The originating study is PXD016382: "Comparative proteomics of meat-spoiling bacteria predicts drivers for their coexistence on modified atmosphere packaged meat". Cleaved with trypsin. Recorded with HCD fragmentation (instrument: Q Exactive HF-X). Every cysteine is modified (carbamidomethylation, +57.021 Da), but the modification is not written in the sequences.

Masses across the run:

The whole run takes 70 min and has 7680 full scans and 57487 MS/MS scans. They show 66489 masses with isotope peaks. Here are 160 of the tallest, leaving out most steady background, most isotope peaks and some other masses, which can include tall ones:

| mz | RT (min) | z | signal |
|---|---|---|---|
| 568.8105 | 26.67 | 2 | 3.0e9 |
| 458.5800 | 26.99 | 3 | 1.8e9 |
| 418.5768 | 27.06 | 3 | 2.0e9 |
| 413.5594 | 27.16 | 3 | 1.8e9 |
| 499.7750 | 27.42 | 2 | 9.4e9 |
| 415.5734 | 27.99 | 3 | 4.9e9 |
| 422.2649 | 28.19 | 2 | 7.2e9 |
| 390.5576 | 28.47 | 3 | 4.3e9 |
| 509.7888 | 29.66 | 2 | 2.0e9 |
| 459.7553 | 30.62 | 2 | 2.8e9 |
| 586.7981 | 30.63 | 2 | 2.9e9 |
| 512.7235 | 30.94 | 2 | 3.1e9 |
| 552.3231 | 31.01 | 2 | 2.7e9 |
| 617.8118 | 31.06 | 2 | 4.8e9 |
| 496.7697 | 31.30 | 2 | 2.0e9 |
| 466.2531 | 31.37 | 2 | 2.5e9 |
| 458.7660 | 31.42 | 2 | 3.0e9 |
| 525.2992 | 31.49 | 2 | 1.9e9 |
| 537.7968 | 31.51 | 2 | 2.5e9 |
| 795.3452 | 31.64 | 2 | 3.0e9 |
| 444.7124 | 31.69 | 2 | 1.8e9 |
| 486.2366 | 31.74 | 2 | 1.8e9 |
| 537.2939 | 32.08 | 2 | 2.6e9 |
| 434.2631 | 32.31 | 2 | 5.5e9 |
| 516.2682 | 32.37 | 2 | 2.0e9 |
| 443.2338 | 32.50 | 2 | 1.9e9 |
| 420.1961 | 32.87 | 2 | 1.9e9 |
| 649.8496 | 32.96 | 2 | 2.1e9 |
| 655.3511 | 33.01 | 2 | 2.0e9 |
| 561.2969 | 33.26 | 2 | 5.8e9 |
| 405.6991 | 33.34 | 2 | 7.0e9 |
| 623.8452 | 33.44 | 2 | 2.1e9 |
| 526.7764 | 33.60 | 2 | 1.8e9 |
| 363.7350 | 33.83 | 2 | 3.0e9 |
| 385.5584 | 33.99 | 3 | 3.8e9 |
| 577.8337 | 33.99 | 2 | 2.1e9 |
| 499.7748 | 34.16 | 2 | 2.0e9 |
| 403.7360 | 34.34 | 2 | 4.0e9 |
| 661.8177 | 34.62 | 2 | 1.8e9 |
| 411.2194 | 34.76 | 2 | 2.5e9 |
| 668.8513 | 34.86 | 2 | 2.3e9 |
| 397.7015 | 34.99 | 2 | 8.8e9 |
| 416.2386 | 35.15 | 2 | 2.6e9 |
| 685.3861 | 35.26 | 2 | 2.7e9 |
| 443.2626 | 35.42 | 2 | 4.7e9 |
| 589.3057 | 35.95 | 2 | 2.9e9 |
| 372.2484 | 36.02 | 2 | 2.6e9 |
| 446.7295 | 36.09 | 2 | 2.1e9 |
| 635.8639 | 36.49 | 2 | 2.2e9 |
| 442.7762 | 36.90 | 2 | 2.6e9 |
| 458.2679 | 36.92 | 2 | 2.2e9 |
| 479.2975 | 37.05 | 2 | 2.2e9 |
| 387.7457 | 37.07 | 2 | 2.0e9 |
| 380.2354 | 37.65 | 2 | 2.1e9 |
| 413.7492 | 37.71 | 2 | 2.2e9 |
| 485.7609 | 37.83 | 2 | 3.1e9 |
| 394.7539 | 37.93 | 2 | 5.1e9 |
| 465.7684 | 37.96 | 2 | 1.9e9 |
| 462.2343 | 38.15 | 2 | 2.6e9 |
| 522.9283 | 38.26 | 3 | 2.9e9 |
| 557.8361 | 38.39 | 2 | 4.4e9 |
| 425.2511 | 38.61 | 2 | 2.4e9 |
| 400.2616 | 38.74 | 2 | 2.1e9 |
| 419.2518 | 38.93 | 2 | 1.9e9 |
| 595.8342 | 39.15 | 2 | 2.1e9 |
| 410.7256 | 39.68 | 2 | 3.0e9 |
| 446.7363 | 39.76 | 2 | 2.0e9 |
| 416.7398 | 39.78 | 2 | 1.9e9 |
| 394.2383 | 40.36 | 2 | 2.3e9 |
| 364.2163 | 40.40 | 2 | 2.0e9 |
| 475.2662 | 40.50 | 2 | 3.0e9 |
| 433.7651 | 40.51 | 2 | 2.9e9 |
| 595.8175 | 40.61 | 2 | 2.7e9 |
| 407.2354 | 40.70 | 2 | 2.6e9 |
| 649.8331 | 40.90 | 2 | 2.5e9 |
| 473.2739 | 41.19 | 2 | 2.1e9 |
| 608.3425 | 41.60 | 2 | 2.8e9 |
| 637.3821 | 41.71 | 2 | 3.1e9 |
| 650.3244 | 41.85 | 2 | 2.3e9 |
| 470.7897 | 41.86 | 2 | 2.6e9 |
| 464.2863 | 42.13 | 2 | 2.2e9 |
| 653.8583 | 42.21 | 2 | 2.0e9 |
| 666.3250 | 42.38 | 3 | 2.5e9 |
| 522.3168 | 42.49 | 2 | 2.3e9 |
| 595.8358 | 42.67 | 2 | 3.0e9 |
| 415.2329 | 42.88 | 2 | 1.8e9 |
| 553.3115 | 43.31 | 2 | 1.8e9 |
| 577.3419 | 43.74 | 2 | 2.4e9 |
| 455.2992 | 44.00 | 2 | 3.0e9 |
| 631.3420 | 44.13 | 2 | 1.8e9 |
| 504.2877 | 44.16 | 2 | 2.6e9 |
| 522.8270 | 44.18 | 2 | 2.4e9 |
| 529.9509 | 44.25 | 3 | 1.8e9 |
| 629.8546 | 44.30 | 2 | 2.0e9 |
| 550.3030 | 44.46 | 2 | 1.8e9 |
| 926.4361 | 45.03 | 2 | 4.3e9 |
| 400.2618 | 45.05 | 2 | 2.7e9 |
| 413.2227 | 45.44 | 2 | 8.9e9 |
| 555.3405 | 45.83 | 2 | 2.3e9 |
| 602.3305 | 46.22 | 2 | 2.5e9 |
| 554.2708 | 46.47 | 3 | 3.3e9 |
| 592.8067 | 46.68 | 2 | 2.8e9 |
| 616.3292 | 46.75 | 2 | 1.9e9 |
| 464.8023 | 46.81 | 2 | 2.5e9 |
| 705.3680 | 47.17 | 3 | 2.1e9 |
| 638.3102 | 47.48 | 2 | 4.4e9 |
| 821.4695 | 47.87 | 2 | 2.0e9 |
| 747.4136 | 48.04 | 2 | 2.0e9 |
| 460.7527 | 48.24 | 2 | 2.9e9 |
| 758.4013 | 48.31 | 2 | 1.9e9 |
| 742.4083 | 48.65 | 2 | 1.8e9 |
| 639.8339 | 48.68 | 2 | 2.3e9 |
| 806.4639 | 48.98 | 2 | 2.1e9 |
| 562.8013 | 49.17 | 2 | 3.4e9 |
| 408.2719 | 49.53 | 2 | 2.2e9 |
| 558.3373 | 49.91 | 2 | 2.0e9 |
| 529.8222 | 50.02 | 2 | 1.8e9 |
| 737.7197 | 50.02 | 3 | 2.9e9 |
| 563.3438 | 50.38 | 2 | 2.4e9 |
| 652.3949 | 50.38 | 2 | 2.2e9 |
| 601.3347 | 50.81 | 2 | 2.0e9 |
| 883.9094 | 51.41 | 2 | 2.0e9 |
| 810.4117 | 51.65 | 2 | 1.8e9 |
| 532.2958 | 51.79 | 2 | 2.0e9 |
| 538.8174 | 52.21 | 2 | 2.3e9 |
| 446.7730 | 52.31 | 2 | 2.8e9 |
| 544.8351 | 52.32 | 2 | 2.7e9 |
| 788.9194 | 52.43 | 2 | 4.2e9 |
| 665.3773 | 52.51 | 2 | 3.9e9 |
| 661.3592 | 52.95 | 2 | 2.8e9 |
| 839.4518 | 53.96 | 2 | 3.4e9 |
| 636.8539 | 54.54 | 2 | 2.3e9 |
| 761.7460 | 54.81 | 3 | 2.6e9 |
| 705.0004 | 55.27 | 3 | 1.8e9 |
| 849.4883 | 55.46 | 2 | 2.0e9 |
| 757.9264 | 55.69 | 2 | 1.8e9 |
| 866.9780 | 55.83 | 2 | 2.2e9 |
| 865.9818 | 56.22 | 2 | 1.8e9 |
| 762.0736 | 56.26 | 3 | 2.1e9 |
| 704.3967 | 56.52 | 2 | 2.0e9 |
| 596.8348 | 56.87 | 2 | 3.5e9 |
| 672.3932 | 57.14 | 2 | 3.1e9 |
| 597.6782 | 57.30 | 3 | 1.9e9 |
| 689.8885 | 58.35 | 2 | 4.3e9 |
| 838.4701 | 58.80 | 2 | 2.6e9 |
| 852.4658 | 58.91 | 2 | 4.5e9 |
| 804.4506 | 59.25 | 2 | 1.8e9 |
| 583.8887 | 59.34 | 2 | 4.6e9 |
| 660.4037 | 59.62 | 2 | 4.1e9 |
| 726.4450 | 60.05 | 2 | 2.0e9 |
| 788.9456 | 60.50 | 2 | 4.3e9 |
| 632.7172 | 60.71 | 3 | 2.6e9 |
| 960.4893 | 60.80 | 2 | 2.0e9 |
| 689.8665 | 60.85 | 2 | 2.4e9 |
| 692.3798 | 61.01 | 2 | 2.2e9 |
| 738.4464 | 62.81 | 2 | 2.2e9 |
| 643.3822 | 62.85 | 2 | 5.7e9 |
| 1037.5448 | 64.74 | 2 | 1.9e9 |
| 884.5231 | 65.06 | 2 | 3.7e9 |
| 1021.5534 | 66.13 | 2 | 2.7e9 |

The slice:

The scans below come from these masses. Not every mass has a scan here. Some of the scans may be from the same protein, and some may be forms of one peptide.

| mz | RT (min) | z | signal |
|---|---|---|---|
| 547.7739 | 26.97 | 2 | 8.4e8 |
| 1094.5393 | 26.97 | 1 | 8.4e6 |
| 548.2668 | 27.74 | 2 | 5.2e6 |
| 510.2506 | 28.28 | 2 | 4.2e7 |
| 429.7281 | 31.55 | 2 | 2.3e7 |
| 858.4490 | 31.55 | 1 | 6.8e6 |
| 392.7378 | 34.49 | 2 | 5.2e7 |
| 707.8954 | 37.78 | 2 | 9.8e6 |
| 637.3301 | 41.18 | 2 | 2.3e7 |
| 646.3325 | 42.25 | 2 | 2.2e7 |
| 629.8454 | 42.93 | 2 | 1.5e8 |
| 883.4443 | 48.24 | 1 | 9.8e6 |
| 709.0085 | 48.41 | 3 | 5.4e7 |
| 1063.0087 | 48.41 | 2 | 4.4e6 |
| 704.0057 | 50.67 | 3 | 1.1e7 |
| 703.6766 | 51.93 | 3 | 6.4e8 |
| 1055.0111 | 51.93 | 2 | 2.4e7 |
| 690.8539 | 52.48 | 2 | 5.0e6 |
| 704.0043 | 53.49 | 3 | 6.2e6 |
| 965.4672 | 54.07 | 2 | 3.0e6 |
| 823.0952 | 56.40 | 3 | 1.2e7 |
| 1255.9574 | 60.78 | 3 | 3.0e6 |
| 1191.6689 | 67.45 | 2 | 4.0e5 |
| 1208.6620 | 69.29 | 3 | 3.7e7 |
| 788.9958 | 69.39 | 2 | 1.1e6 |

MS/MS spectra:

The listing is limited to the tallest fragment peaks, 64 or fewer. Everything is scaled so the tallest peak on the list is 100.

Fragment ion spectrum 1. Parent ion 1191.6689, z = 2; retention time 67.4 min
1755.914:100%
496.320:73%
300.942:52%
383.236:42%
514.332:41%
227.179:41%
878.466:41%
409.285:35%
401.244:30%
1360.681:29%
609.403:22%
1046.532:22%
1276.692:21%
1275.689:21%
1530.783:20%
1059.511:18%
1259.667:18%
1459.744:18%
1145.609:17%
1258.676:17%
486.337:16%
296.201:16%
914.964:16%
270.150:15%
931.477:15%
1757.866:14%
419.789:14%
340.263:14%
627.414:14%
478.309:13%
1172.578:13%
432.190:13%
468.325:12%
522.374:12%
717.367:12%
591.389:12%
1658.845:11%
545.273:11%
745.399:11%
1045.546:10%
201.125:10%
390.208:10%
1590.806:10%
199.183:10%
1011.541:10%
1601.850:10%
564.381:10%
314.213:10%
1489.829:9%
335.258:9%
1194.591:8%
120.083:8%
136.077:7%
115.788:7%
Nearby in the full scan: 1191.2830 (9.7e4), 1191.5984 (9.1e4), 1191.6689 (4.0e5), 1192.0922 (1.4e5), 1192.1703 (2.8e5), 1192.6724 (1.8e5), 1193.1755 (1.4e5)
Interpretation: ILLSSLPGAAVTSIQADTVLHEF (secure)
Protein: DNA-directed RNA polymerase subunit alpha (rpoA, A0A1D2KUK9)
Fragment assignments: y17+ at 1755.914, b5-H2O+ at 496.320, b5+ at 514.332, b2+ at 227.179, y17++ at 878.466, b4-H2O+ at 409.285, internal LLSS at 401.244, y12+ at 1360.681, b6-H2O+ at 609.403, y14+ at 1530.783, y9+ at 1059.511, y13+ at 1459.744, b3+ at 340.263, b6+ at 627.414, y10+ at 1172.578, y3+ at 432.190, y16+ at 1658.845, y4+ at 545.273, y6+ at 745.399, internal LS at 201.125, a2+ at 199.183, y15+ at 1601.850, imm. F at 120.083

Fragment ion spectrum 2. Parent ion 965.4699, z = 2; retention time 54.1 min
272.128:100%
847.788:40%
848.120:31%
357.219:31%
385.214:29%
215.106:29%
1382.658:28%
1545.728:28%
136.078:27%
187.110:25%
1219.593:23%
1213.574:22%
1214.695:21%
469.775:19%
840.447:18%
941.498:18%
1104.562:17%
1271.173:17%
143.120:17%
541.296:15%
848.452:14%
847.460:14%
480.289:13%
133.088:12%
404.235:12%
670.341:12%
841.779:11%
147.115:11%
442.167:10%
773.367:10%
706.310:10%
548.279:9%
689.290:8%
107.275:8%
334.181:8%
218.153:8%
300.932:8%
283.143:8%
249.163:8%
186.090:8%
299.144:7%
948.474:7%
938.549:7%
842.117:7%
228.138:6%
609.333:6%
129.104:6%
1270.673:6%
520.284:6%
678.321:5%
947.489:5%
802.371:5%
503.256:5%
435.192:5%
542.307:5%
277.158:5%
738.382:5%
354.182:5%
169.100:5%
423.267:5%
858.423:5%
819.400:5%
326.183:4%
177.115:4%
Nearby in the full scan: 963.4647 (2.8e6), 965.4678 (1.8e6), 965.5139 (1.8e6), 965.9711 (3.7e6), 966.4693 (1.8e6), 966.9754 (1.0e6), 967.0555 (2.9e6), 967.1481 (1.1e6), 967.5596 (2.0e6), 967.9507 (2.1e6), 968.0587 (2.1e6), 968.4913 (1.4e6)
Interpretation: DVGIYYDYTGIEHWAK (secure)
Protein: ribonuclease H (CNY62_00415, A0A1D2LYM6)
Fragment assignments: b3+ at 272.128, a4+ at 357.219, b4+ at 385.214, b2+ at 215.106, y11+ at 1382.658, y12+ at 1545.728, imm. Y at 136.078, a2+ at 187.110, y10+ at 1219.593, y7+ at 840.447, y8+ at 941.498, y9+ at 1104.562, y4+ at 541.296, y3+ at 404.235, y5+ at 670.341, y1+ at 147.115, internal YYD at 442.167, y12++ at 773.367, b5+ at 548.279, internal GIY at 334.181, y2+ at 218.153, internal IY-CO at 249.163, y1-H2O+ at 129.104, a5+ at 520.284, internal IY at 277.158, y14++ at 858.423

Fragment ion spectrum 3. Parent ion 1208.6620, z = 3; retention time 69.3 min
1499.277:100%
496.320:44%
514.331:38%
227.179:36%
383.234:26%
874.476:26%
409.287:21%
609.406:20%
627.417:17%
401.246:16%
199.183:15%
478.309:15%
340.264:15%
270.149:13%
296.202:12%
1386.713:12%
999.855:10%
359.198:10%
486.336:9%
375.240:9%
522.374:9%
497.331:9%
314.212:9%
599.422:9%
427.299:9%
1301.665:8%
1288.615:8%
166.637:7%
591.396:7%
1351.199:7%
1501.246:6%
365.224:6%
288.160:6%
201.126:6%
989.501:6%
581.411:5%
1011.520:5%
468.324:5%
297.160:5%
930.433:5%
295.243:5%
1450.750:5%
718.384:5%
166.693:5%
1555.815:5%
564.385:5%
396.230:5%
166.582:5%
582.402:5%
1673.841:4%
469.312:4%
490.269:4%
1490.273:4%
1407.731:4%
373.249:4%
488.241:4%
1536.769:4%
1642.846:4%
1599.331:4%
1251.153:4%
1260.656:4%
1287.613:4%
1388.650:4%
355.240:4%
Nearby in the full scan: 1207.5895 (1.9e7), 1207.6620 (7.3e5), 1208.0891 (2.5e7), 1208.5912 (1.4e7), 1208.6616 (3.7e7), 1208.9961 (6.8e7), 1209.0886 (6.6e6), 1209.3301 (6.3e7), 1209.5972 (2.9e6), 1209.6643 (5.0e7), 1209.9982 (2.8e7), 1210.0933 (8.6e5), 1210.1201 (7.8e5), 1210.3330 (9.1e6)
Against scan 1, this peptide measures about 1241.64 Da heavier. Recurring here: that scan's b2+, b3+, b5+ and b6+. Shifted by that mass, divided by the ion's charge: scan 1's y3+ to 1673.841 (y15+ here), y17++ to 1499.277 (y29++ here).
Interpretation: ILLSSLPGAAVTSIQADTVLHEFSAIDGVVEDVTR (secure)
Protein: DNA-directed RNA polymerase subunit alpha (rpoA, A0A1D2KUK9)
Fragment assignments: y29++ at 1499.277, b5-H2O+ at 496.320, b5+ at 514.331, b2+ at 227.179, y8+ at 874.476, b4-H2O+ at 409.287, b6-H2O+ at 609.406, b6+ at 627.417, internal LLSS at 401.246, a2+ at 199.183, b3+ at 340.264, internal LSS-H2O at 270.149, internal LLS-H2O at 296.202, y26++ at 1386.713, internal AVTS at 359.198, a5+ at 486.336, y3+ at 375.240, internal LLS at 314.212, a6+ at 599.422, b4+ at 427.299, y24++ at 1301.665, y25++ at 1351.199, internal LSS at 288.160, internal LS at 201.126, y9+ at 989.501, internal PGAA at 297.160, y28++ at 1450.750, y6+ at 718.384, y30++ at 1555.815, internal PGAAV at 396.230, y15+ at 1673.841, y4+ at 490.269, y29-H2O++ at 1490.273, y13+ at 1407.731, y14+ at 1536.769, y32++ at 1642.846, y31++ at 1599.331, y23++ at 1251.153, y12+ at 1260.656

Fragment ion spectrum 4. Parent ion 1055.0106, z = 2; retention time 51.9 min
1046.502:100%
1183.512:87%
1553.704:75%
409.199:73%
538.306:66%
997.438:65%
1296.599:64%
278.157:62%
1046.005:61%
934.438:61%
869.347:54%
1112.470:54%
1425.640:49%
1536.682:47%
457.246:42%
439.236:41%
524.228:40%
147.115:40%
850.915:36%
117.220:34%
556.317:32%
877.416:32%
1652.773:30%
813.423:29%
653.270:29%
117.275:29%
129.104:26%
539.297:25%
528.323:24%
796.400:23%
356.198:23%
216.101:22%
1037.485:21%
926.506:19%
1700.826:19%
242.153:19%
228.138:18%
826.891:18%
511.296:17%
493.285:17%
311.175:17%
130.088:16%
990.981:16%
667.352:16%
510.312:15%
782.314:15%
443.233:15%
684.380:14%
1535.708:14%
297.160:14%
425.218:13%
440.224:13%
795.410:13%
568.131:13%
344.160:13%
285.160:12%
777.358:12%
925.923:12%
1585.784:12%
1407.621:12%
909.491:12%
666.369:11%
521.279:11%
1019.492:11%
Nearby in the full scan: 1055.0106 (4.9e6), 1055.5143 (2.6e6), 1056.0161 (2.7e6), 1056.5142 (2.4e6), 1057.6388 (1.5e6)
Interpretation: AGINTVQELADKSEEDMMK (secure)
Protein: DNA-directed RNA polymerase subunit alpha (rpoA, A0A1D2KUK9)
Fragment assignments: precursor-NH3++ at 1046.502, y10+ at 1183.512, y13+ at 1553.704, y3+ at 409.199, b6-H2O+ at 538.306, y8+ at 997.438, y11+ at 1296.599, y2+ at 278.157, precursor-H2O++ at 1046.005, y16++ at 934.438, y7+ at 869.347, y9+ at 1112.470, y12+ at 1425.640, y13-NH3+ at 1536.682, b5+ at 457.246, b5-H2O+ at 439.236, y4+ at 524.228, y1+ at 147.115, b16++ at 850.915, b6+ at 556.317, y15++ at 877.416, y14+ at 1652.773, b8+ at 813.423, y5+ at 653.270, y1-H2O+ at 129.104, a6+ at 528.323, b8-NH3+ at 796.400, b4+ at 356.198, internal NT at 216.101, b9+ at 926.506, b16+ at 1700.826, b3+ at 242.153, internal IN at 228.138, y14++ at 826.891, y1-NH3+ at 130.088, y17++ at 990.981, b7-NH3+ at 667.352, y6+ at 782.314, internal NTVQ at 443.233, b7+ at 684.380, b5-NH3+ at 440.224, b8-H2O+ at 795.410, internal GIN at 285.160, y13++ at 777.358, y16-NH3++ at 925.923, b15+ at 1585.784, y12-H2O+ at 1407.621, b7-H2O+ at 666.369, y18++ at 1019.492

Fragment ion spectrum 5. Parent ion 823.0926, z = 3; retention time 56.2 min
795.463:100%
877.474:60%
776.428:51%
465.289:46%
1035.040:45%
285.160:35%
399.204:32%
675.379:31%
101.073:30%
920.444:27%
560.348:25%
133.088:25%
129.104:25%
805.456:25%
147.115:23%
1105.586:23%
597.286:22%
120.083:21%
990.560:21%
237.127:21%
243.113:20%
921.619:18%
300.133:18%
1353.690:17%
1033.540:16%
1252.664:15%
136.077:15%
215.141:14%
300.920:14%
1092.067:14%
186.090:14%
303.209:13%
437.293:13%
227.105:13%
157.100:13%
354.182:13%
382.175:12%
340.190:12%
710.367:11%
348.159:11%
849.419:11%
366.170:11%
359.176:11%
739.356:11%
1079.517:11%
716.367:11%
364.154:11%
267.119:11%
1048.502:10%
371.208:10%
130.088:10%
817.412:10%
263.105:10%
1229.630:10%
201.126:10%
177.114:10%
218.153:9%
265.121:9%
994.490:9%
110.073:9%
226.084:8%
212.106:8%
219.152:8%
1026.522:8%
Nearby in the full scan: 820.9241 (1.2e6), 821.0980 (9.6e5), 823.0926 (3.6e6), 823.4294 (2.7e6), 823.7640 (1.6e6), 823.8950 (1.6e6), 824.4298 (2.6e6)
Interpretation: VGQNPDFDKLTFDLTTDGSIGVK (secure)
Protein: DNA-directed RNA polymerase subunit alpha (rpoA, A0A1D2KUK9)
Fragment assignments: y9+ at 877.474, y8+ at 776.428, y19++ at 1035.040, b3+ at 285.160, b4+ at 399.204, y7+ at 675.379, imm. Q at 101.073, y6+ at 560.348, a2+ at 129.104, y1+ at 147.115, y11+ at 1105.586, imm. F at 120.083, y10+ at 990.560, internal QN at 243.113, internal GQN at 300.133, y13+ at 1353.690, y12+ at 1252.664, internal LT at 215.141, y20++ at 1092.067, internal GQ at 186.090, y3+ at 303.209, b2+ at 157.100, b4-NH3+ at 382.175, b13++ at 739.356, internal PDFDKL at 716.367, internal TFD at 364.154, a4+ at 371.208, y1-NH3+ at 130.088, precursor-NH3+++ at 817.412, internal DF at 263.105, internal SI at 201.126, internal NP at 212.106, y19-NH3++ at 1026.522

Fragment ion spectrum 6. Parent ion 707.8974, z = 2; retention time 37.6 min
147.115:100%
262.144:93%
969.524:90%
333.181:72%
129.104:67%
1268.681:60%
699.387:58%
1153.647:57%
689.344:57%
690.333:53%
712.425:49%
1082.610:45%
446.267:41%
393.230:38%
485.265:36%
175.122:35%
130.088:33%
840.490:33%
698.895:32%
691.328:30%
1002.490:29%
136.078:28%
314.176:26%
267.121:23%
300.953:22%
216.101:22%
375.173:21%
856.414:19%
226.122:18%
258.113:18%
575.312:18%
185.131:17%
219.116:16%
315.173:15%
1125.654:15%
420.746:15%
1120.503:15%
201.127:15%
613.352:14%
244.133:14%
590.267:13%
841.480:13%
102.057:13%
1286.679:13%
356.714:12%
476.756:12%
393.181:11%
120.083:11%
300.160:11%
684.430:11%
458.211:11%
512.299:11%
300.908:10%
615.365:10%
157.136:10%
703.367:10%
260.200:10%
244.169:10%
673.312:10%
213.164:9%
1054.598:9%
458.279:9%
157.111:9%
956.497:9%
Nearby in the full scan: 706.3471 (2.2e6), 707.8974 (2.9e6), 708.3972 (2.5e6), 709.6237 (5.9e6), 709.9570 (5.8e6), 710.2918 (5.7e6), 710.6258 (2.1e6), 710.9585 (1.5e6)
Interpretation: RAGINTVQELADK (secure)
Protein: DNA-directed RNA polymerase subunit alpha (rpoA, A0A1D2KUK9)
Fragment assignments: y1+ at 147.115, y2+ at 262.144, b9+ at 969.524, y3+ at 333.181, y1-H2O+ at 129.104, b12+ at 1268.681, precursor-NH3++ at 699.387, b11+ at 1153.647, b7+ at 712.425, b10+ at 1082.610, y4+ at 446.267, b9++ at 485.265, y1-NH3+ at 130.088, precursor-H2O++ at 698.895, internal ELA at 314.176, internal NT at 216.101, internal QE at 258.113, y5+ at 575.312, internal LA at 185.131, y3-H2O+ at 315.173, a11+ at 1125.654, b8++ at 420.746, internal TV at 201.127, b6+ at 613.352, y2-H2O+ at 244.133, imm. E at 102.057, b7++ at 356.714, b9-NH3++ at 476.756, internal LAD at 300.160, b5+ at 512.299, internal LA-CO at 157.136, y6+ at 703.367

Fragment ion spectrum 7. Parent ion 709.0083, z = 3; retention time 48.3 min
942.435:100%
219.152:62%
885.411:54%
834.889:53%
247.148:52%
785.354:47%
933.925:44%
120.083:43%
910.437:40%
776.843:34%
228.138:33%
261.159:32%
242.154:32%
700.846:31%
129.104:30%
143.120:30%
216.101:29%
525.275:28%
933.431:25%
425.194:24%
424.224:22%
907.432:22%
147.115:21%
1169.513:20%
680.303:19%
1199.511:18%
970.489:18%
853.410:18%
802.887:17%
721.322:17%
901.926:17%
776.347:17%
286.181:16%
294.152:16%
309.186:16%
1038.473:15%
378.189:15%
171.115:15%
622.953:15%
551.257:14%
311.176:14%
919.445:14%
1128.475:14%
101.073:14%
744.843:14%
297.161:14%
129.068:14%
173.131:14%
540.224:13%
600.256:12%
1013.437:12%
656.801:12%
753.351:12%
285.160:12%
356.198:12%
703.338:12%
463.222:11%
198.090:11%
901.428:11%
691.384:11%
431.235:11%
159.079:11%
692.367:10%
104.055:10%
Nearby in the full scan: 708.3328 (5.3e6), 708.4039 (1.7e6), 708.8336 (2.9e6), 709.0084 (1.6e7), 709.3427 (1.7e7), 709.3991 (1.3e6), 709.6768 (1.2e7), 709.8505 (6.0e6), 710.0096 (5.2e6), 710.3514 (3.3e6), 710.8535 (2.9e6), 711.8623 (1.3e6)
Compared with scan 4, this peptide measures about 16.00 Da heavier. Shared peaks include that scan's b3+, b4+ and y1+. Moved by the same mass: scan 4's y2+ to 294.152, y3+ to 425.194, y4+ to 540.224, y8+ to 1013.437, y9+ to 1128.475.
Interpretation: AGINTVQELADKSEEDMM(+15.99)K (probable); alternatively AGINTVQELADKSEEDM(+15.99)MK (outside chance)
Localization is not certain.
Protein: DNA-directed RNA polymerase subunit alpha (rpoA, A0A1D2KUK9)
Fragment assignments, taking the likeliest candidate: y16++ at 942.435, y15++ at 885.411, y14++ at 834.889, y13++ at 785.354, y16-NH3++ at 933.925, y16-CH4SO++ at 910.437, y13-NH3++ at 776.843, internal IN at 228.138, b3+ at 242.154, y1-H2O+ at 129.104, internal GI-CO at 143.120, internal NT at 216.101, y16-H2O++ at 933.431, y3+ at 425.194, b17-H2O++ at 907.432, y1+ at 147.115, y10+ at 1199.511, y15-CH4SO++ at 853.410, y14-CH4SO++ at 802.887, y12++ at 721.322, y13-H2O++ at 776.347, y2+ at 294.152, internal GI at 171.115, y9+ at 1128.475, a2+ at 101.073, b2+ at 129.068, y4+ at 540.224, y10++ at 600.256, y8+ at 1013.437, y11++ at 656.801, y13-CH4SO++ at 753.351, internal GIN at 285.160, b4+ at 356.198, precursor-NH3+++ at 703.338, internal NT-H2O at 198.090, imm. M at 104.055
Probable co-eluting peptide: FVMMNIEGM(+15.99)EAK (2+), giving b2+ at 247.148, b3+ at 378.189, y5+ at 551.257, y6+ at 680.303, y9+ at 1038.473, y10+ at 1169.513

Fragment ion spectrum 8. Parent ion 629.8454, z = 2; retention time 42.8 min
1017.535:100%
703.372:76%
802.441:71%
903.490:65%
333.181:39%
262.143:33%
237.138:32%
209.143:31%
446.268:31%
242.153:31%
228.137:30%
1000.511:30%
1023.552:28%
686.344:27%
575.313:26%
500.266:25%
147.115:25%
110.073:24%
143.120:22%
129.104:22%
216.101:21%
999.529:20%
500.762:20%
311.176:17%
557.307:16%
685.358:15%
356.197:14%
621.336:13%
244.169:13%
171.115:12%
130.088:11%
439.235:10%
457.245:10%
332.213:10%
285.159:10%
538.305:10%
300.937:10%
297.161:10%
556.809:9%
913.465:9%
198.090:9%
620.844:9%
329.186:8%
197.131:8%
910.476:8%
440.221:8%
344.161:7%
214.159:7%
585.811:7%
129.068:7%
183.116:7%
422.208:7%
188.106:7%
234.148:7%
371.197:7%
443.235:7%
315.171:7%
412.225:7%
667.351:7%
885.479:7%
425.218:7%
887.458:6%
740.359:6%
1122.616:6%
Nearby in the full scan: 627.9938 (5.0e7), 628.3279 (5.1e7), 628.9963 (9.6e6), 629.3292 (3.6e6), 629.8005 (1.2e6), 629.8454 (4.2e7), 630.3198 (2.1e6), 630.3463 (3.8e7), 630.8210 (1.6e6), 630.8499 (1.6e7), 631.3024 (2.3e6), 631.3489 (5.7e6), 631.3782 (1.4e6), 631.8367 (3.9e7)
Against scan 6, this peptide measures about 156.10 Da lighter. Recurring here: scan 6's y1+, y2+, y3+, y4+, y5+ and y6+. Moved by the same mass: that scan's b5+ to 356.197 (b4+ here), b6+ to 457.245 (b5+ here).
Interpretation: AGINTVQELADK (secure)
Protein: DNA-directed RNA polymerase subunit alpha (rpoA, A0A1D2KUK9)
Fragment assignments: y9+ at 1017.535, y6+ at 703.372, y7+ at 802.441, y8+ at 903.490, y3+ at 333.181, y2+ at 262.143, y4+ at 446.268, b3+ at 242.153, internal IN at 228.137, y9-NH3+ at 1000.511, y6-NH3+ at 686.344, y5+ at 575.313, y9-H2O++ at 500.266, y1+ at 147.115, internal GI-CO at 143.120, y1-H2O+ at 129.104, internal NT at 216.101, y9-H2O+ at 999.529, y9-NH3++ at 500.762, internal INT-H2O at 311.176, y6-H2O+ at 685.358, b4+ at 356.197, precursor-NH3++ at 621.336, internal GI at 171.115, y1-NH3+ at 130.088, b5-H2O+ at 439.235, b5+ at 457.245, internal GIN at 285.159, b6-H2O+ at 538.305, y10-H2O++ at 556.809, internal NT-H2O at 198.090, precursor-H2O++ at 620.844, internal INT at 329.186, b5-NH3+ at 440.221, a3+ at 214.159, y11-NH3++ at 585.811, b2+ at 129.068, internal NT-CO at 188.106, internal QEL at 371.197, y3-H2O+ at 315.171, b7-NH3+ at 667.351, y8-H2O+ at 885.479

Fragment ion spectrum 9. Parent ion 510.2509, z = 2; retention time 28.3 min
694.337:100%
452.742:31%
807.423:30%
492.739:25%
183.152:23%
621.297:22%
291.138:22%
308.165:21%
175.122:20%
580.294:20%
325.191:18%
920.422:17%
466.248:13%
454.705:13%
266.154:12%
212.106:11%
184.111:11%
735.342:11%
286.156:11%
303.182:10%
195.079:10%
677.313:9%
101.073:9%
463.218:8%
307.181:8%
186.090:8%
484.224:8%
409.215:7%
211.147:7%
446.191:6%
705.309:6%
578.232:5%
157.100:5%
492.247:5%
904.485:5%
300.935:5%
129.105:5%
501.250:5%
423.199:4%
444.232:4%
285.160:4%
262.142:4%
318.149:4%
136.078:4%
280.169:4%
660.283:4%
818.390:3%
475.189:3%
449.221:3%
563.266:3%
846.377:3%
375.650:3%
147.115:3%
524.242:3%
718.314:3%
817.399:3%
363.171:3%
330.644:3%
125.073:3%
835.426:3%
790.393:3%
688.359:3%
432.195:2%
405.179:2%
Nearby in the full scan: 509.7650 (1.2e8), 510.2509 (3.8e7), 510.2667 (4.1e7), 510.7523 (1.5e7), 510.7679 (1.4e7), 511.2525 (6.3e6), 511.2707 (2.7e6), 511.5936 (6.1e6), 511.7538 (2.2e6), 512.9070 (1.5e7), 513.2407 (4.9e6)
Against scan 5, the neutral mass is about 1447.77 Da lighter. Shared peaks include scan 5's b2+, b3+ and y1+.
Interpretation: VGQNPDFDK (probable)
Protein: DNA-directed RNA polymerase subunit alpha (rpoA, A0A1D2KUK9)
Fragment assignments: y5+ at 621.297, y8+ at 920.422, y6+ at 735.342, imm. Q at 101.073, y3+ at 409.215, b2+ at 157.100, a2+ at 129.105, precursor-H2O++ at 501.250, y7-H2O++ at 423.199, b3+ at 285.160, y2+ at 262.142, y7-NH3+ at 846.377, y1+ at 147.115, y4+ at 524.242, y6-NH3+ at 718.314
Probable co-eluting peptide: NPINNYQR (2+), giving y1+ at 175.122, b2+ at 212.106, y2+ at 303.182, b3+ at 325.191, y3+ at 466.248, y4+ at 580.294, y5+ at 694.337, y6+ at 807.423

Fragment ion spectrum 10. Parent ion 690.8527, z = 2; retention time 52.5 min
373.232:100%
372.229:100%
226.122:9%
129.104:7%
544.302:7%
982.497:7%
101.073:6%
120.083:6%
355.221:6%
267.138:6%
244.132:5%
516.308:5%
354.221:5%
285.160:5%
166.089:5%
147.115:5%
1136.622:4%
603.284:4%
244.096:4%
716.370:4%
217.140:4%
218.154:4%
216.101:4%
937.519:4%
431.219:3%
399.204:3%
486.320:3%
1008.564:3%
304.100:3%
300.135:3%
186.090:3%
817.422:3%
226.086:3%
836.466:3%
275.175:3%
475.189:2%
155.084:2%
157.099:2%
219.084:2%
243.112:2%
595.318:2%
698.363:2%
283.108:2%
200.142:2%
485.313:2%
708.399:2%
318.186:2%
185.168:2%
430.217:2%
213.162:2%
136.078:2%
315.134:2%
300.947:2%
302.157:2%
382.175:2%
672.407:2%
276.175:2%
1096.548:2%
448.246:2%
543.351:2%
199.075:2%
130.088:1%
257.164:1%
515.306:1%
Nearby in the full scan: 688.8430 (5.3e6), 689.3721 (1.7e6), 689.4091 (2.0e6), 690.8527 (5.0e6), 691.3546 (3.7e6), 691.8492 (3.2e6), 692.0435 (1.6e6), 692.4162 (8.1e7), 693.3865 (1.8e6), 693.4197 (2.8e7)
Compared with scan 9, the neutral mass is about 361.20 Da heavier. The peaks in common include scan 9's b2+ and b3+. Moved by the same mass: scan 9's y5+ to 982.497 (y8+ here), y6+ to 1096.548 (y9+ here).
Interpretation: VGQNPDFDKLTF (favoured)
Protein: DNA-directed RNA polymerase subunit alpha (rpoA, A0A1D2KUK9), if the peptide is right
Fragment assignments: a2+ at 129.104, y8+ at 982.497, imm. Q at 101.073, imm. F at 120.083, y2+ at 267.138, b3+ at 285.160, y1+ at 166.089, b4+ at 399.204, b2+ at 157.099, b4-NH3+ at 382.175, y9+ at 1096.548, a3+ at 257.164

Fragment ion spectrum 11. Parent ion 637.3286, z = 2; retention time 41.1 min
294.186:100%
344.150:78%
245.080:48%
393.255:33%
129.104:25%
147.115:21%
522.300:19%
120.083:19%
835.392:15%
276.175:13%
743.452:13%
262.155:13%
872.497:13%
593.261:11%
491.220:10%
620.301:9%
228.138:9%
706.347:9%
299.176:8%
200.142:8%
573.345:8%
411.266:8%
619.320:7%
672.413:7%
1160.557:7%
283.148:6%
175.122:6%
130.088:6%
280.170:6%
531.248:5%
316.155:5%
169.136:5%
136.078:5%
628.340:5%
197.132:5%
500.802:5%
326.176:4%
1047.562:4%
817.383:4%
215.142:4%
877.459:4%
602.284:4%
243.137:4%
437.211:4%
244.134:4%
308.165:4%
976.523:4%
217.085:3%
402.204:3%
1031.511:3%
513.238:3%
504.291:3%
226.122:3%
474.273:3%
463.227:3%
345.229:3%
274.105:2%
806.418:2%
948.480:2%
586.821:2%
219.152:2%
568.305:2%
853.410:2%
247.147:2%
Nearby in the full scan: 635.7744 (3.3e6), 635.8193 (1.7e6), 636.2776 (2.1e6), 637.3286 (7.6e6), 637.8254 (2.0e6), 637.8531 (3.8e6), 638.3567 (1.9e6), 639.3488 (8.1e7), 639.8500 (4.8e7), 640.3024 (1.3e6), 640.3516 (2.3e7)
Interpretation: IET(-18.01)IEISEDSR (uncertain)
Protein: DNA-directed RNA polymerase subunit alpha (rpoA, A0A1D2KUK9), if the peptide is right
Fragment assignments: y7+ at 835.392, y2+ at 262.155, y5+ at 593.261, y6+ at 706.347, y10+ at 1160.557, y1+ at 175.122, b3+ at 326.176, y7-H2O+ at 817.383, a2+ at 215.142, b2+ at 243.137, b3-H2O+ at 308.165, y9+ at 1031.511, y8+ at 948.480, b5+ at 568.305

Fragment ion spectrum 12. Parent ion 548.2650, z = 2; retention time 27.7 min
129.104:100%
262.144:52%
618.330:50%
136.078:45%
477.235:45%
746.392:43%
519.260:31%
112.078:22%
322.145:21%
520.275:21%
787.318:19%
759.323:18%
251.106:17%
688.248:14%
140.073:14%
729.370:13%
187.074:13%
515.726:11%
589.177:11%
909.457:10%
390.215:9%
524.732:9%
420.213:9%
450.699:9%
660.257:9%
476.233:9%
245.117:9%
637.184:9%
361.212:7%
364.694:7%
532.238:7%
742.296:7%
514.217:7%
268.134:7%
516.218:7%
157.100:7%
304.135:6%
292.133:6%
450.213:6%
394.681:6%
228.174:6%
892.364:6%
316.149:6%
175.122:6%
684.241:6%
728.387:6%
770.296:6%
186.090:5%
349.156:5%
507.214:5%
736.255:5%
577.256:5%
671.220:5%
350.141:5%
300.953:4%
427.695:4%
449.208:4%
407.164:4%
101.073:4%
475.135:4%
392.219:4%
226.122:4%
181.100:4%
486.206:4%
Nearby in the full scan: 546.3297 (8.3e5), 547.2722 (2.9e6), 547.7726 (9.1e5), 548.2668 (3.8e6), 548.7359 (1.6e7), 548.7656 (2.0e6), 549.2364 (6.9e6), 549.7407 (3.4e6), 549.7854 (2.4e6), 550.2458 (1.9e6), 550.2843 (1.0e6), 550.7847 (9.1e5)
Interpretation: AN(+0.98)YQVENTR (secure)
Protein: DNA-directed RNA polymerase subunit alpha (rpoA, A0A1D2KUK9)
Fragment assignments: y5+ at 618.330, imm. Y at 136.078, y6+ at 746.392, y4+ at 519.260, a3+ at 322.145, y6-NH3+ at 729.370, b2+ at 187.074, y7+ at 909.457, y3+ at 390.215, y6-H2O++ at 364.694, y1+ at 175.122, y6-H2O+ at 728.387, b3+ at 350.141, internal N(+0.98)YQ at 407.164, imm. Q at 101.073

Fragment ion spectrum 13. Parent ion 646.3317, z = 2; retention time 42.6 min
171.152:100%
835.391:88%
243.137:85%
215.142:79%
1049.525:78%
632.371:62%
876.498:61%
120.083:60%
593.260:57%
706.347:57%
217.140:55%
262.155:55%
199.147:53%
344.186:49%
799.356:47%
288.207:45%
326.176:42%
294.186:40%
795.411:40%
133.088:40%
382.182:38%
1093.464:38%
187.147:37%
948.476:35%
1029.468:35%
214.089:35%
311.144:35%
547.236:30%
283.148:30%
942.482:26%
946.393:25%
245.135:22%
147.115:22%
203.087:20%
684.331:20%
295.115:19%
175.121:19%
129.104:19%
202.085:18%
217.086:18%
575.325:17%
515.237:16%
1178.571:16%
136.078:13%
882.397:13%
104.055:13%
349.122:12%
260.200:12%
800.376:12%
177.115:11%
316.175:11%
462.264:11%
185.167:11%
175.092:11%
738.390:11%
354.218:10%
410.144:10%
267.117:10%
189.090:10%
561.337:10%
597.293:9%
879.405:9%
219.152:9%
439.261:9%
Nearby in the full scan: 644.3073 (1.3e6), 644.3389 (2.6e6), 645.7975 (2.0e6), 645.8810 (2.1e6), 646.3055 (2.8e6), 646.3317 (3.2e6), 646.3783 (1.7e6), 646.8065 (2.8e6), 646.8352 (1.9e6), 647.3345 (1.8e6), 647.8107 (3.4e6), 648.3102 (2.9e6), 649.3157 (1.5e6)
Interpretation: IETIEISEDSR (secure)
Protein: DNA-directed RNA polymerase subunit alpha (rpoA, A0A1D2KUK9)
Fragment assignments: y7+ at 835.391, b2+ at 243.137, a2+ at 215.142, y9+ at 1049.525, y5+ at 593.260, y6+ at 706.347, y2+ at 262.155, b3+ at 344.186, b3-H2O+ at 326.176, y8+ at 948.476, y1+ at 175.121, y10+ at 1178.571, b4-H2O+ at 439.261
Probable co-eluting peptide: VVFM(+15.99)DSSTDFK (2+), giving y1+ at 147.115, b2+ at 199.147, y2+ at 294.186, y5+ at 597.293, y6+ at 684.331, y7+ at 799.356, y8+ at 946.393, y9+ at 1093.464

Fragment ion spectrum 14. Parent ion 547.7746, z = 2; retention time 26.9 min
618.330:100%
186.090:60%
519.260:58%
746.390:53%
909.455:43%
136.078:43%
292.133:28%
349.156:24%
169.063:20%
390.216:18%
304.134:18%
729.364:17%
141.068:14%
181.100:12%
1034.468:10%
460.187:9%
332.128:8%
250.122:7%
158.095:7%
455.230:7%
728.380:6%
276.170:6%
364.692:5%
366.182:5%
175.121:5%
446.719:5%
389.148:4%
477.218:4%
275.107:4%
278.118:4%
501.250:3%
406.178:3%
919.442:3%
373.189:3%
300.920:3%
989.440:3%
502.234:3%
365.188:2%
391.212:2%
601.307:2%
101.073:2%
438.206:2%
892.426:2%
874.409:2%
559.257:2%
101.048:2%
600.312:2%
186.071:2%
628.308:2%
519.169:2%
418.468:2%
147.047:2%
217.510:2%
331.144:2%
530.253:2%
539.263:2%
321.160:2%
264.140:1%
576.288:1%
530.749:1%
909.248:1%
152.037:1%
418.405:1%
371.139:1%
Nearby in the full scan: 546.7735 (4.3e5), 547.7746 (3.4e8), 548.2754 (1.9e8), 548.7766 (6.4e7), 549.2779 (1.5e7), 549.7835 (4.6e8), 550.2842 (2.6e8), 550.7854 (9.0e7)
Relative to scan 12, this peptide measures about 0.98 Da lighter. Shared peaks include scan 12's y1+, y3+, y4+, y5+, y6+ and y7+. Moved by the same mass: scan 12's b2+ to 186.090, b3+ to 349.156.
Interpretation: ANYQVENTR (secure)
Protein: DNA-directed RNA polymerase subunit alpha (rpoA, A0A1D2KUK9)
Fragment assignments: y5+ at 618.330, b2+ at 186.090, y4+ at 519.260, y6+ at 746.390, y7+ at 909.455, imm. Y at 136.078, internal YQ at 292.133, b3+ at 349.156, b2-NH3+ at 169.063, y3+ at 390.216, y6-NH3+ at 729.364, b4-NH3+ at 460.187, b3-NH3+ at 332.128, internal NY-CO at 250.122, a2+ at 158.095, y7++ at 455.230, y6-H2O+ at 728.380, y2+ at 276.170, y6-H2O++ at 364.692, y1+ at 175.121, y7-NH3++ at 446.719, b4+ at 477.218, internal NY at 278.118, y4-H2O+ at 501.250, internal NYQ at 406.178, y3-NH3+ at 373.189, y4-NH3+ at 502.234, y6-NH3++ at 365.188, y5-NH3+ at 601.307, imm. Q at 101.073, y7-NH3+ at 892.426, b5-NH3+ at 559.257, b3-H2O+ at 331.144, precursor-NH3++ at 539.263, a3+ at 321.160, internal YQ-CO at 264.140, b5+ at 576.288

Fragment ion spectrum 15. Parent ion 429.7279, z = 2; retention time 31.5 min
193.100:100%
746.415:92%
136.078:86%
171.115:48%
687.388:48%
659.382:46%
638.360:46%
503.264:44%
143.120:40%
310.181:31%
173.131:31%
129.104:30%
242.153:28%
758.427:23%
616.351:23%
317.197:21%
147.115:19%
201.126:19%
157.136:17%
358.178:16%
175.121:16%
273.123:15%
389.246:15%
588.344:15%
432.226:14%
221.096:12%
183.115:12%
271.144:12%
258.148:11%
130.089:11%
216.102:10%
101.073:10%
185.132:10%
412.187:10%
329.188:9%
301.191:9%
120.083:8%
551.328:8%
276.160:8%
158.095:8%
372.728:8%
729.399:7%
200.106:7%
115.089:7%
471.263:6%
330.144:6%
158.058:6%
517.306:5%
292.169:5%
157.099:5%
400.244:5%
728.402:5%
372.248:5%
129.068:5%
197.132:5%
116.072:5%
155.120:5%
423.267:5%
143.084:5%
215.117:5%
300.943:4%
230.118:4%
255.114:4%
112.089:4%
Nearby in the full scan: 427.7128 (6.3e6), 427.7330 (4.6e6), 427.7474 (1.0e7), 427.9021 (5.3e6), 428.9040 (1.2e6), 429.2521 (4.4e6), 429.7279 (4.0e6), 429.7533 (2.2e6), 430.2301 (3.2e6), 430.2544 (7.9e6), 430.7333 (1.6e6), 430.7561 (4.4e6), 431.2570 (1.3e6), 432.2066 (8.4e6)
Interpretation: GYSGAIYK (secure)
Protein: ribonuclease H (CNY62_00415, A0A1D2LYM6)
Fragment assignments: a2+ at 193.100, imm. Y at 136.078, y6+ at 638.360, y2+ at 310.181, y1-H2O+ at 129.104, internal GAI at 242.153, y1+ at 147.115, b2+ at 221.096, y1-NH3+ at 130.089, internal SGA at 216.102, internal SGAI at 329.188, y5+ at 551.328, y2-H2O+ at 292.169, y3+ at 423.267

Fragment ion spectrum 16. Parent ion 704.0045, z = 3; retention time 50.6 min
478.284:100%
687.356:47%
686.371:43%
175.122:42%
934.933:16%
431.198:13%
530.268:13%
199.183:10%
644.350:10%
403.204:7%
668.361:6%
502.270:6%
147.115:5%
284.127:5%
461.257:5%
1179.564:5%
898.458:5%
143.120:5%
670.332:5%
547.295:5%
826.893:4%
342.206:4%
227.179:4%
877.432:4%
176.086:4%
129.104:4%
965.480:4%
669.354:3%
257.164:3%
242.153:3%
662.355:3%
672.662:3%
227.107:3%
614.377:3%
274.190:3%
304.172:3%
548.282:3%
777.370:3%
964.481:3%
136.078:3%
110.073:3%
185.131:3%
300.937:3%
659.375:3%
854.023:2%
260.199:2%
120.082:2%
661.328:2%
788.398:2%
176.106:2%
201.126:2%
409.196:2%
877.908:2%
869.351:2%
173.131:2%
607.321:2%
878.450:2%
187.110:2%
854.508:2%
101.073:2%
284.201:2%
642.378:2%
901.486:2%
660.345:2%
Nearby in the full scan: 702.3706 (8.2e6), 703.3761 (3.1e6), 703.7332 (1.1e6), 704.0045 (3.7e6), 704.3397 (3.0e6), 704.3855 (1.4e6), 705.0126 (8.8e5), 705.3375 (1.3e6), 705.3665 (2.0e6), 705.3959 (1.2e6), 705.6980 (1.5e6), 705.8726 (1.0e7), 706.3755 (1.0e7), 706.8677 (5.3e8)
Relative to scan 4, this peptide measures about 0.99 Da heavier. Shared peaks include scan 4's b3+, y1+, y3+, y7+ and y14++. Shifted by that mass, divided by the ion's charge: scan 4's y16++ to 934.933.
Interpretation: AGIN(+0.98)TVQELADKSEEDMMK (uncertain)
Protein: DNA-directed RNA polymerase subunit alpha (rpoA, A0A1D2KUK9), if the peptide is right
Fragment assignments: y16++ at 934.933, y1+ at 147.115, y14++ at 826.893, y1-H2O+ at 129.104, b3+ at 242.153, y3+ at 409.196, y7+ at 869.351, a2+ at 101.073

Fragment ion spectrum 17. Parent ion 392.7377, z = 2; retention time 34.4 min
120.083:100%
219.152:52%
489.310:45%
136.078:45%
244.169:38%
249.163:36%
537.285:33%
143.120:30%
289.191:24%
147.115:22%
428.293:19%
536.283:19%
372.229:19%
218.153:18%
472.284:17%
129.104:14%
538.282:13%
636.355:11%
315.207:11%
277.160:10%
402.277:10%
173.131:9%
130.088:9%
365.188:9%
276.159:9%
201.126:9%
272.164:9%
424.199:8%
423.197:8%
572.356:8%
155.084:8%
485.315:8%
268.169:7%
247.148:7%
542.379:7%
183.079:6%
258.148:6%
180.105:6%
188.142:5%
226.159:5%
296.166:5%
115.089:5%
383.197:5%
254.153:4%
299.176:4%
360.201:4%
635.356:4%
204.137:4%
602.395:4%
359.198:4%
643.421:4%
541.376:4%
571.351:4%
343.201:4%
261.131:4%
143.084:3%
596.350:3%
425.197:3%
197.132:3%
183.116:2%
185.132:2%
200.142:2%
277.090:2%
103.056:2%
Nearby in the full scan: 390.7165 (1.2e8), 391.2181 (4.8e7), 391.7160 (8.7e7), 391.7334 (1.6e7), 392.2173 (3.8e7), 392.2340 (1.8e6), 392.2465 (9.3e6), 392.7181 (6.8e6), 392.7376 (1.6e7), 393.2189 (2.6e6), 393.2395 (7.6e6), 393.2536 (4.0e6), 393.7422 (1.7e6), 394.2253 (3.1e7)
Interpretation: (-18.01)-EAISLAAK (favoured)
Protein: DNA-directed RNA polymerase subunit alpha (rpoA, A0A1D2KUK9), if the peptide is right
Fragment assignments: y5+ at 489.310, y3+ at 289.191, y1+ at 147.115, y2+ at 218.153, y5-NH3+ at 472.284, y1-H2O+ at 129.104, y4+ at 402.277, y1-NH3+ at 130.088, b4-H2O+ at 365.188, y2-NH3+ at 201.126, y3-NH3+ at 272.164, a2+ at 155.084, a3+ at 268.169, b2+ at 183.079, b3+ at 296.166, b4+ at 383.197, y6+ at 602.395, internal SLAA at 343.201, y2-H2O+ at 200.142

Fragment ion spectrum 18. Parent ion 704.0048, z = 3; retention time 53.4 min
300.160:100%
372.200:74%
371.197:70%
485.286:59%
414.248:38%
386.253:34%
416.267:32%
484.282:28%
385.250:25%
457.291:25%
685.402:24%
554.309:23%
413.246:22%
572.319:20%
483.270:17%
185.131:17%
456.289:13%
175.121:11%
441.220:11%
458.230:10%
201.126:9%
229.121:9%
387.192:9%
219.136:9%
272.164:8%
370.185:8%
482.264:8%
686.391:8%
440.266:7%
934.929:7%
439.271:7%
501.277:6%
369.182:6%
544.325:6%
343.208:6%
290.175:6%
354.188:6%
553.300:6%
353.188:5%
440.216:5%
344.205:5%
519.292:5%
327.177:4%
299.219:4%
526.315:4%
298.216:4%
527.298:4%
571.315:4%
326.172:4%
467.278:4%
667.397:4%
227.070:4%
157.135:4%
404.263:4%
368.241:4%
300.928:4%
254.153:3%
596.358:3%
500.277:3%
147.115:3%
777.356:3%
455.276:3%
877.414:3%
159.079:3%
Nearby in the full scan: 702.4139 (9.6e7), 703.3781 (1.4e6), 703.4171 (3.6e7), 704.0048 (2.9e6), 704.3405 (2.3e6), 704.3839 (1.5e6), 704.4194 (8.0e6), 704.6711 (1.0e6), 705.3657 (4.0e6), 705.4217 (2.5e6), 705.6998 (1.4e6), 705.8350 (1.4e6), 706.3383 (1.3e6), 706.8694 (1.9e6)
Relative to scan 4, this peptide measures about 0.99 Da heavier. The peaks in common include scan 4's y1+, y13++ and y15++. Moved by the same mass, divided by the ion's charge: that scan's b5+ to 458.230, y16++ to 934.929.
Interpretation: AGIN(+0.98)TVQELADKSEEDMMK (uncertain)
Protein: DNA-directed RNA polymerase subunit alpha (rpoA, A0A1D2KUK9), if the peptide is right
Fragment assignments: b5+ at 458.230, y16++ at 934.929, b5-H2O+ at 440.216, y1+ at 147.115, y13++ at 777.356, y15++ at 877.414

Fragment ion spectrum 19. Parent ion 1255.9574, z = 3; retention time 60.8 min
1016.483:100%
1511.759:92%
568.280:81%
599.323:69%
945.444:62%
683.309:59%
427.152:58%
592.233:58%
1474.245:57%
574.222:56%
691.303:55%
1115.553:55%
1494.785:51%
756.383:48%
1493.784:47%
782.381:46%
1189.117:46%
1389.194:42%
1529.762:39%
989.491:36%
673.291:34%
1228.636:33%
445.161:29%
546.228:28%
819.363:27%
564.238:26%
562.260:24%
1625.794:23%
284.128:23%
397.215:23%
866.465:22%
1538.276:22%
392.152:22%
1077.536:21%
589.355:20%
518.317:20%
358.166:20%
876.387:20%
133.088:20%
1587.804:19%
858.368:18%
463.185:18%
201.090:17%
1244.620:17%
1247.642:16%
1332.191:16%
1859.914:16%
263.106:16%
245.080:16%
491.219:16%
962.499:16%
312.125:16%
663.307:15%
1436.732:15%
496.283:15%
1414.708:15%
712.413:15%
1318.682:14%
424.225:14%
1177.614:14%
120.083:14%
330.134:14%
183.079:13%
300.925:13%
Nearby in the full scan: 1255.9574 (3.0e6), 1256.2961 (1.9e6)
Interpretation: EAEDFVQGINSAQPAHIVAYNPGELVAYVDGSYNK (secure)
Protein: ribonuclease H (CNY62_00415, A0A1D2LYM6)
Fragment assignments: y9+ at 1016.483, y14+ at 1511.759, y5+ at 568.280, y8+ at 945.444, y6+ at 683.309, b4-H2O+ at 427.152, b5+ at 592.233, y28++ at 1474.245, b5-H2O+ at 574.222, b6+ at 691.303, y10+ at 1115.553, y14++ at 756.383, y7+ at 782.381, y22++ at 1189.117, y26++ at 1389.194, y29-NH3++ at 1529.762, b19++ at 989.491, b6-H2O+ at 673.291, y11+ at 1228.636, b4+ at 445.161, b7+ at 819.363, a5+ at 564.238, y15+ at 1625.794, internal PGE at 284.128, internal PGEL at 397.215, y29++ at 1538.276, internal EDF at 392.152, internal PAHIVA at 589.355, internal PAHIV at 518.317, b8+ at 876.387, y30++ at 1587.804, b8-H2O+ at 858.368, internal AEDF at 463.185, b2+ at 201.090, y23-NH3++ at 1244.620, y17+ at 1859.914, internal DF at 263.106, internal ED at 245.080, internal EDFV at 491.219, b3-H2O+ at 312.125, a6+ at 663.307, y27-H2O++ at 1436.732, internal PGELV at 496.283, y13+ at 1414.708, y3+ at 424.225, imm. F at 120.083, b3+ at 330.134, b2-H2O+ at 183.079

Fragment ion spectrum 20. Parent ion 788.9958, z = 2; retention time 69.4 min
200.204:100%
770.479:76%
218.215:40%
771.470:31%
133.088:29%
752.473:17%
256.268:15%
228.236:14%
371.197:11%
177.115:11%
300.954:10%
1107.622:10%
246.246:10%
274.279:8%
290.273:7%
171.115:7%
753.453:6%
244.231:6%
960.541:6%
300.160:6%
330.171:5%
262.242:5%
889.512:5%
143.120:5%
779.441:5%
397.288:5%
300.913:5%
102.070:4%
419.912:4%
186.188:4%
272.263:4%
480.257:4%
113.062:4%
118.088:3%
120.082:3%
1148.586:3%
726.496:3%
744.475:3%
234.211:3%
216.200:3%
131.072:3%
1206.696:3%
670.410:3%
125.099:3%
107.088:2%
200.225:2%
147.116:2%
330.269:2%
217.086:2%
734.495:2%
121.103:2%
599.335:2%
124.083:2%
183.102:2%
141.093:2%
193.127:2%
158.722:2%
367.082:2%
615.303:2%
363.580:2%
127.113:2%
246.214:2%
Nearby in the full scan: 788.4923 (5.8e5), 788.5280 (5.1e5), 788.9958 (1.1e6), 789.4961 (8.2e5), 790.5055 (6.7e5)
Interpretation: no peptide assigned

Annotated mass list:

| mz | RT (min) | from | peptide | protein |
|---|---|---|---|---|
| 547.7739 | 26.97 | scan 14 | ANYQVENTR | rpoA |
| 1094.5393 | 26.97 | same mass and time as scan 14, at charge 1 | ANYQVENTR | rpoA |
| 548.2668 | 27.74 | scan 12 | AN(+0.98)YQVENTR | rpoA |
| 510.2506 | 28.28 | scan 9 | VGQNPDFDK | rpoA |
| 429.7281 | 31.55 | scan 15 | GYSGAIYK | ribonuclease H (A0A1D2LYM6) |
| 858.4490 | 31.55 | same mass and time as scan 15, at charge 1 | GYSGAIYK | ribonuclease H (A0A1D2LYM6) |
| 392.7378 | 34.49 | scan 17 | (-18.01)-EAISLAAK (uncertain) | rpoA, if the peptide is right |
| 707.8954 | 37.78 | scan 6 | RAGINTVQELADK | rpoA |
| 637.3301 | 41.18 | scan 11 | IET(-18.01)IEISEDSR (only a guess) | rpoA, if the peptide is right |
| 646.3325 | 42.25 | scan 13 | IETIEISEDSR | rpoA |
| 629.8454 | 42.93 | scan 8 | AGINTVQELADK | rpoA |
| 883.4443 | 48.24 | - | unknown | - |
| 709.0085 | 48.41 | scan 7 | AGINTVQELADKSEEDMM(+15.99)K (site uncertain) | rpoA |
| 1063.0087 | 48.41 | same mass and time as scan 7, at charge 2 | AGINTVQELADKSEEDMM(+15.99)K (site uncertain) | rpoA |
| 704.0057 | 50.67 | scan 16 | AGIN(+0.98)TVQELADKSEEDMMK (uncertain) | rpoA, if the peptide is right |
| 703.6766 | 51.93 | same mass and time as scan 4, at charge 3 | AGINTVQELADKSEEDMMK | rpoA |
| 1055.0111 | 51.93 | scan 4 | AGINTVQELADKSEEDMMK | rpoA |
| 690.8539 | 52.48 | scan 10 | VGQNPDFDKLTF (uncertain) | rpoA, if the peptide is right |
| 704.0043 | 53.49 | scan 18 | AGIN(+0.98)TVQELADKSEEDMMK (uncertain) | rpoA, if the peptide is right |
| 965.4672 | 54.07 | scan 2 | DVGIYYDYTGIEHWAK | ribonuclease H (A0A1D2LYM6) |
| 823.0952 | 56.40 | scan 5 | VGQNPDFDKLTFDLTTDGSIGVK | rpoA |
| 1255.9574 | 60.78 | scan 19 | EAEDFVQGINSAQPAHIVAYNPGELVAYVDGSYNK | ribonuclease H (A0A1D2LYM6) |
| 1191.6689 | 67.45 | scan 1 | ILLSSLPGAAVTSIQADTVLHEF | rpoA |
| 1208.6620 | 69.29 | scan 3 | ILLSSLPGAAVTSIQADTVLHEFSAIDGVVEDVTR | rpoA |
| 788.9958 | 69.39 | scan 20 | unknown | - |

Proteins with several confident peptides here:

- Scans 1, 3, 4, 5, 6, 7, 8, 9, 12, 13 and 14: 9 peptides of DNA-directed RNA polymerase subunit alpha (rpoA, A0A1D2KUK9). These scans cover residues 9-19, 43-77, 176-207 and 268-287 of its 314 residues. Scans 10, 11, 16, 17 and 18 may belong here too.
- Scans 2, 15 and 19: 3 peptides of ribonuclease H (CNY62_00415, A0A1D2LYM6). These scans cover residues 30-37, 44-78 and 133-148 of its 200 residues.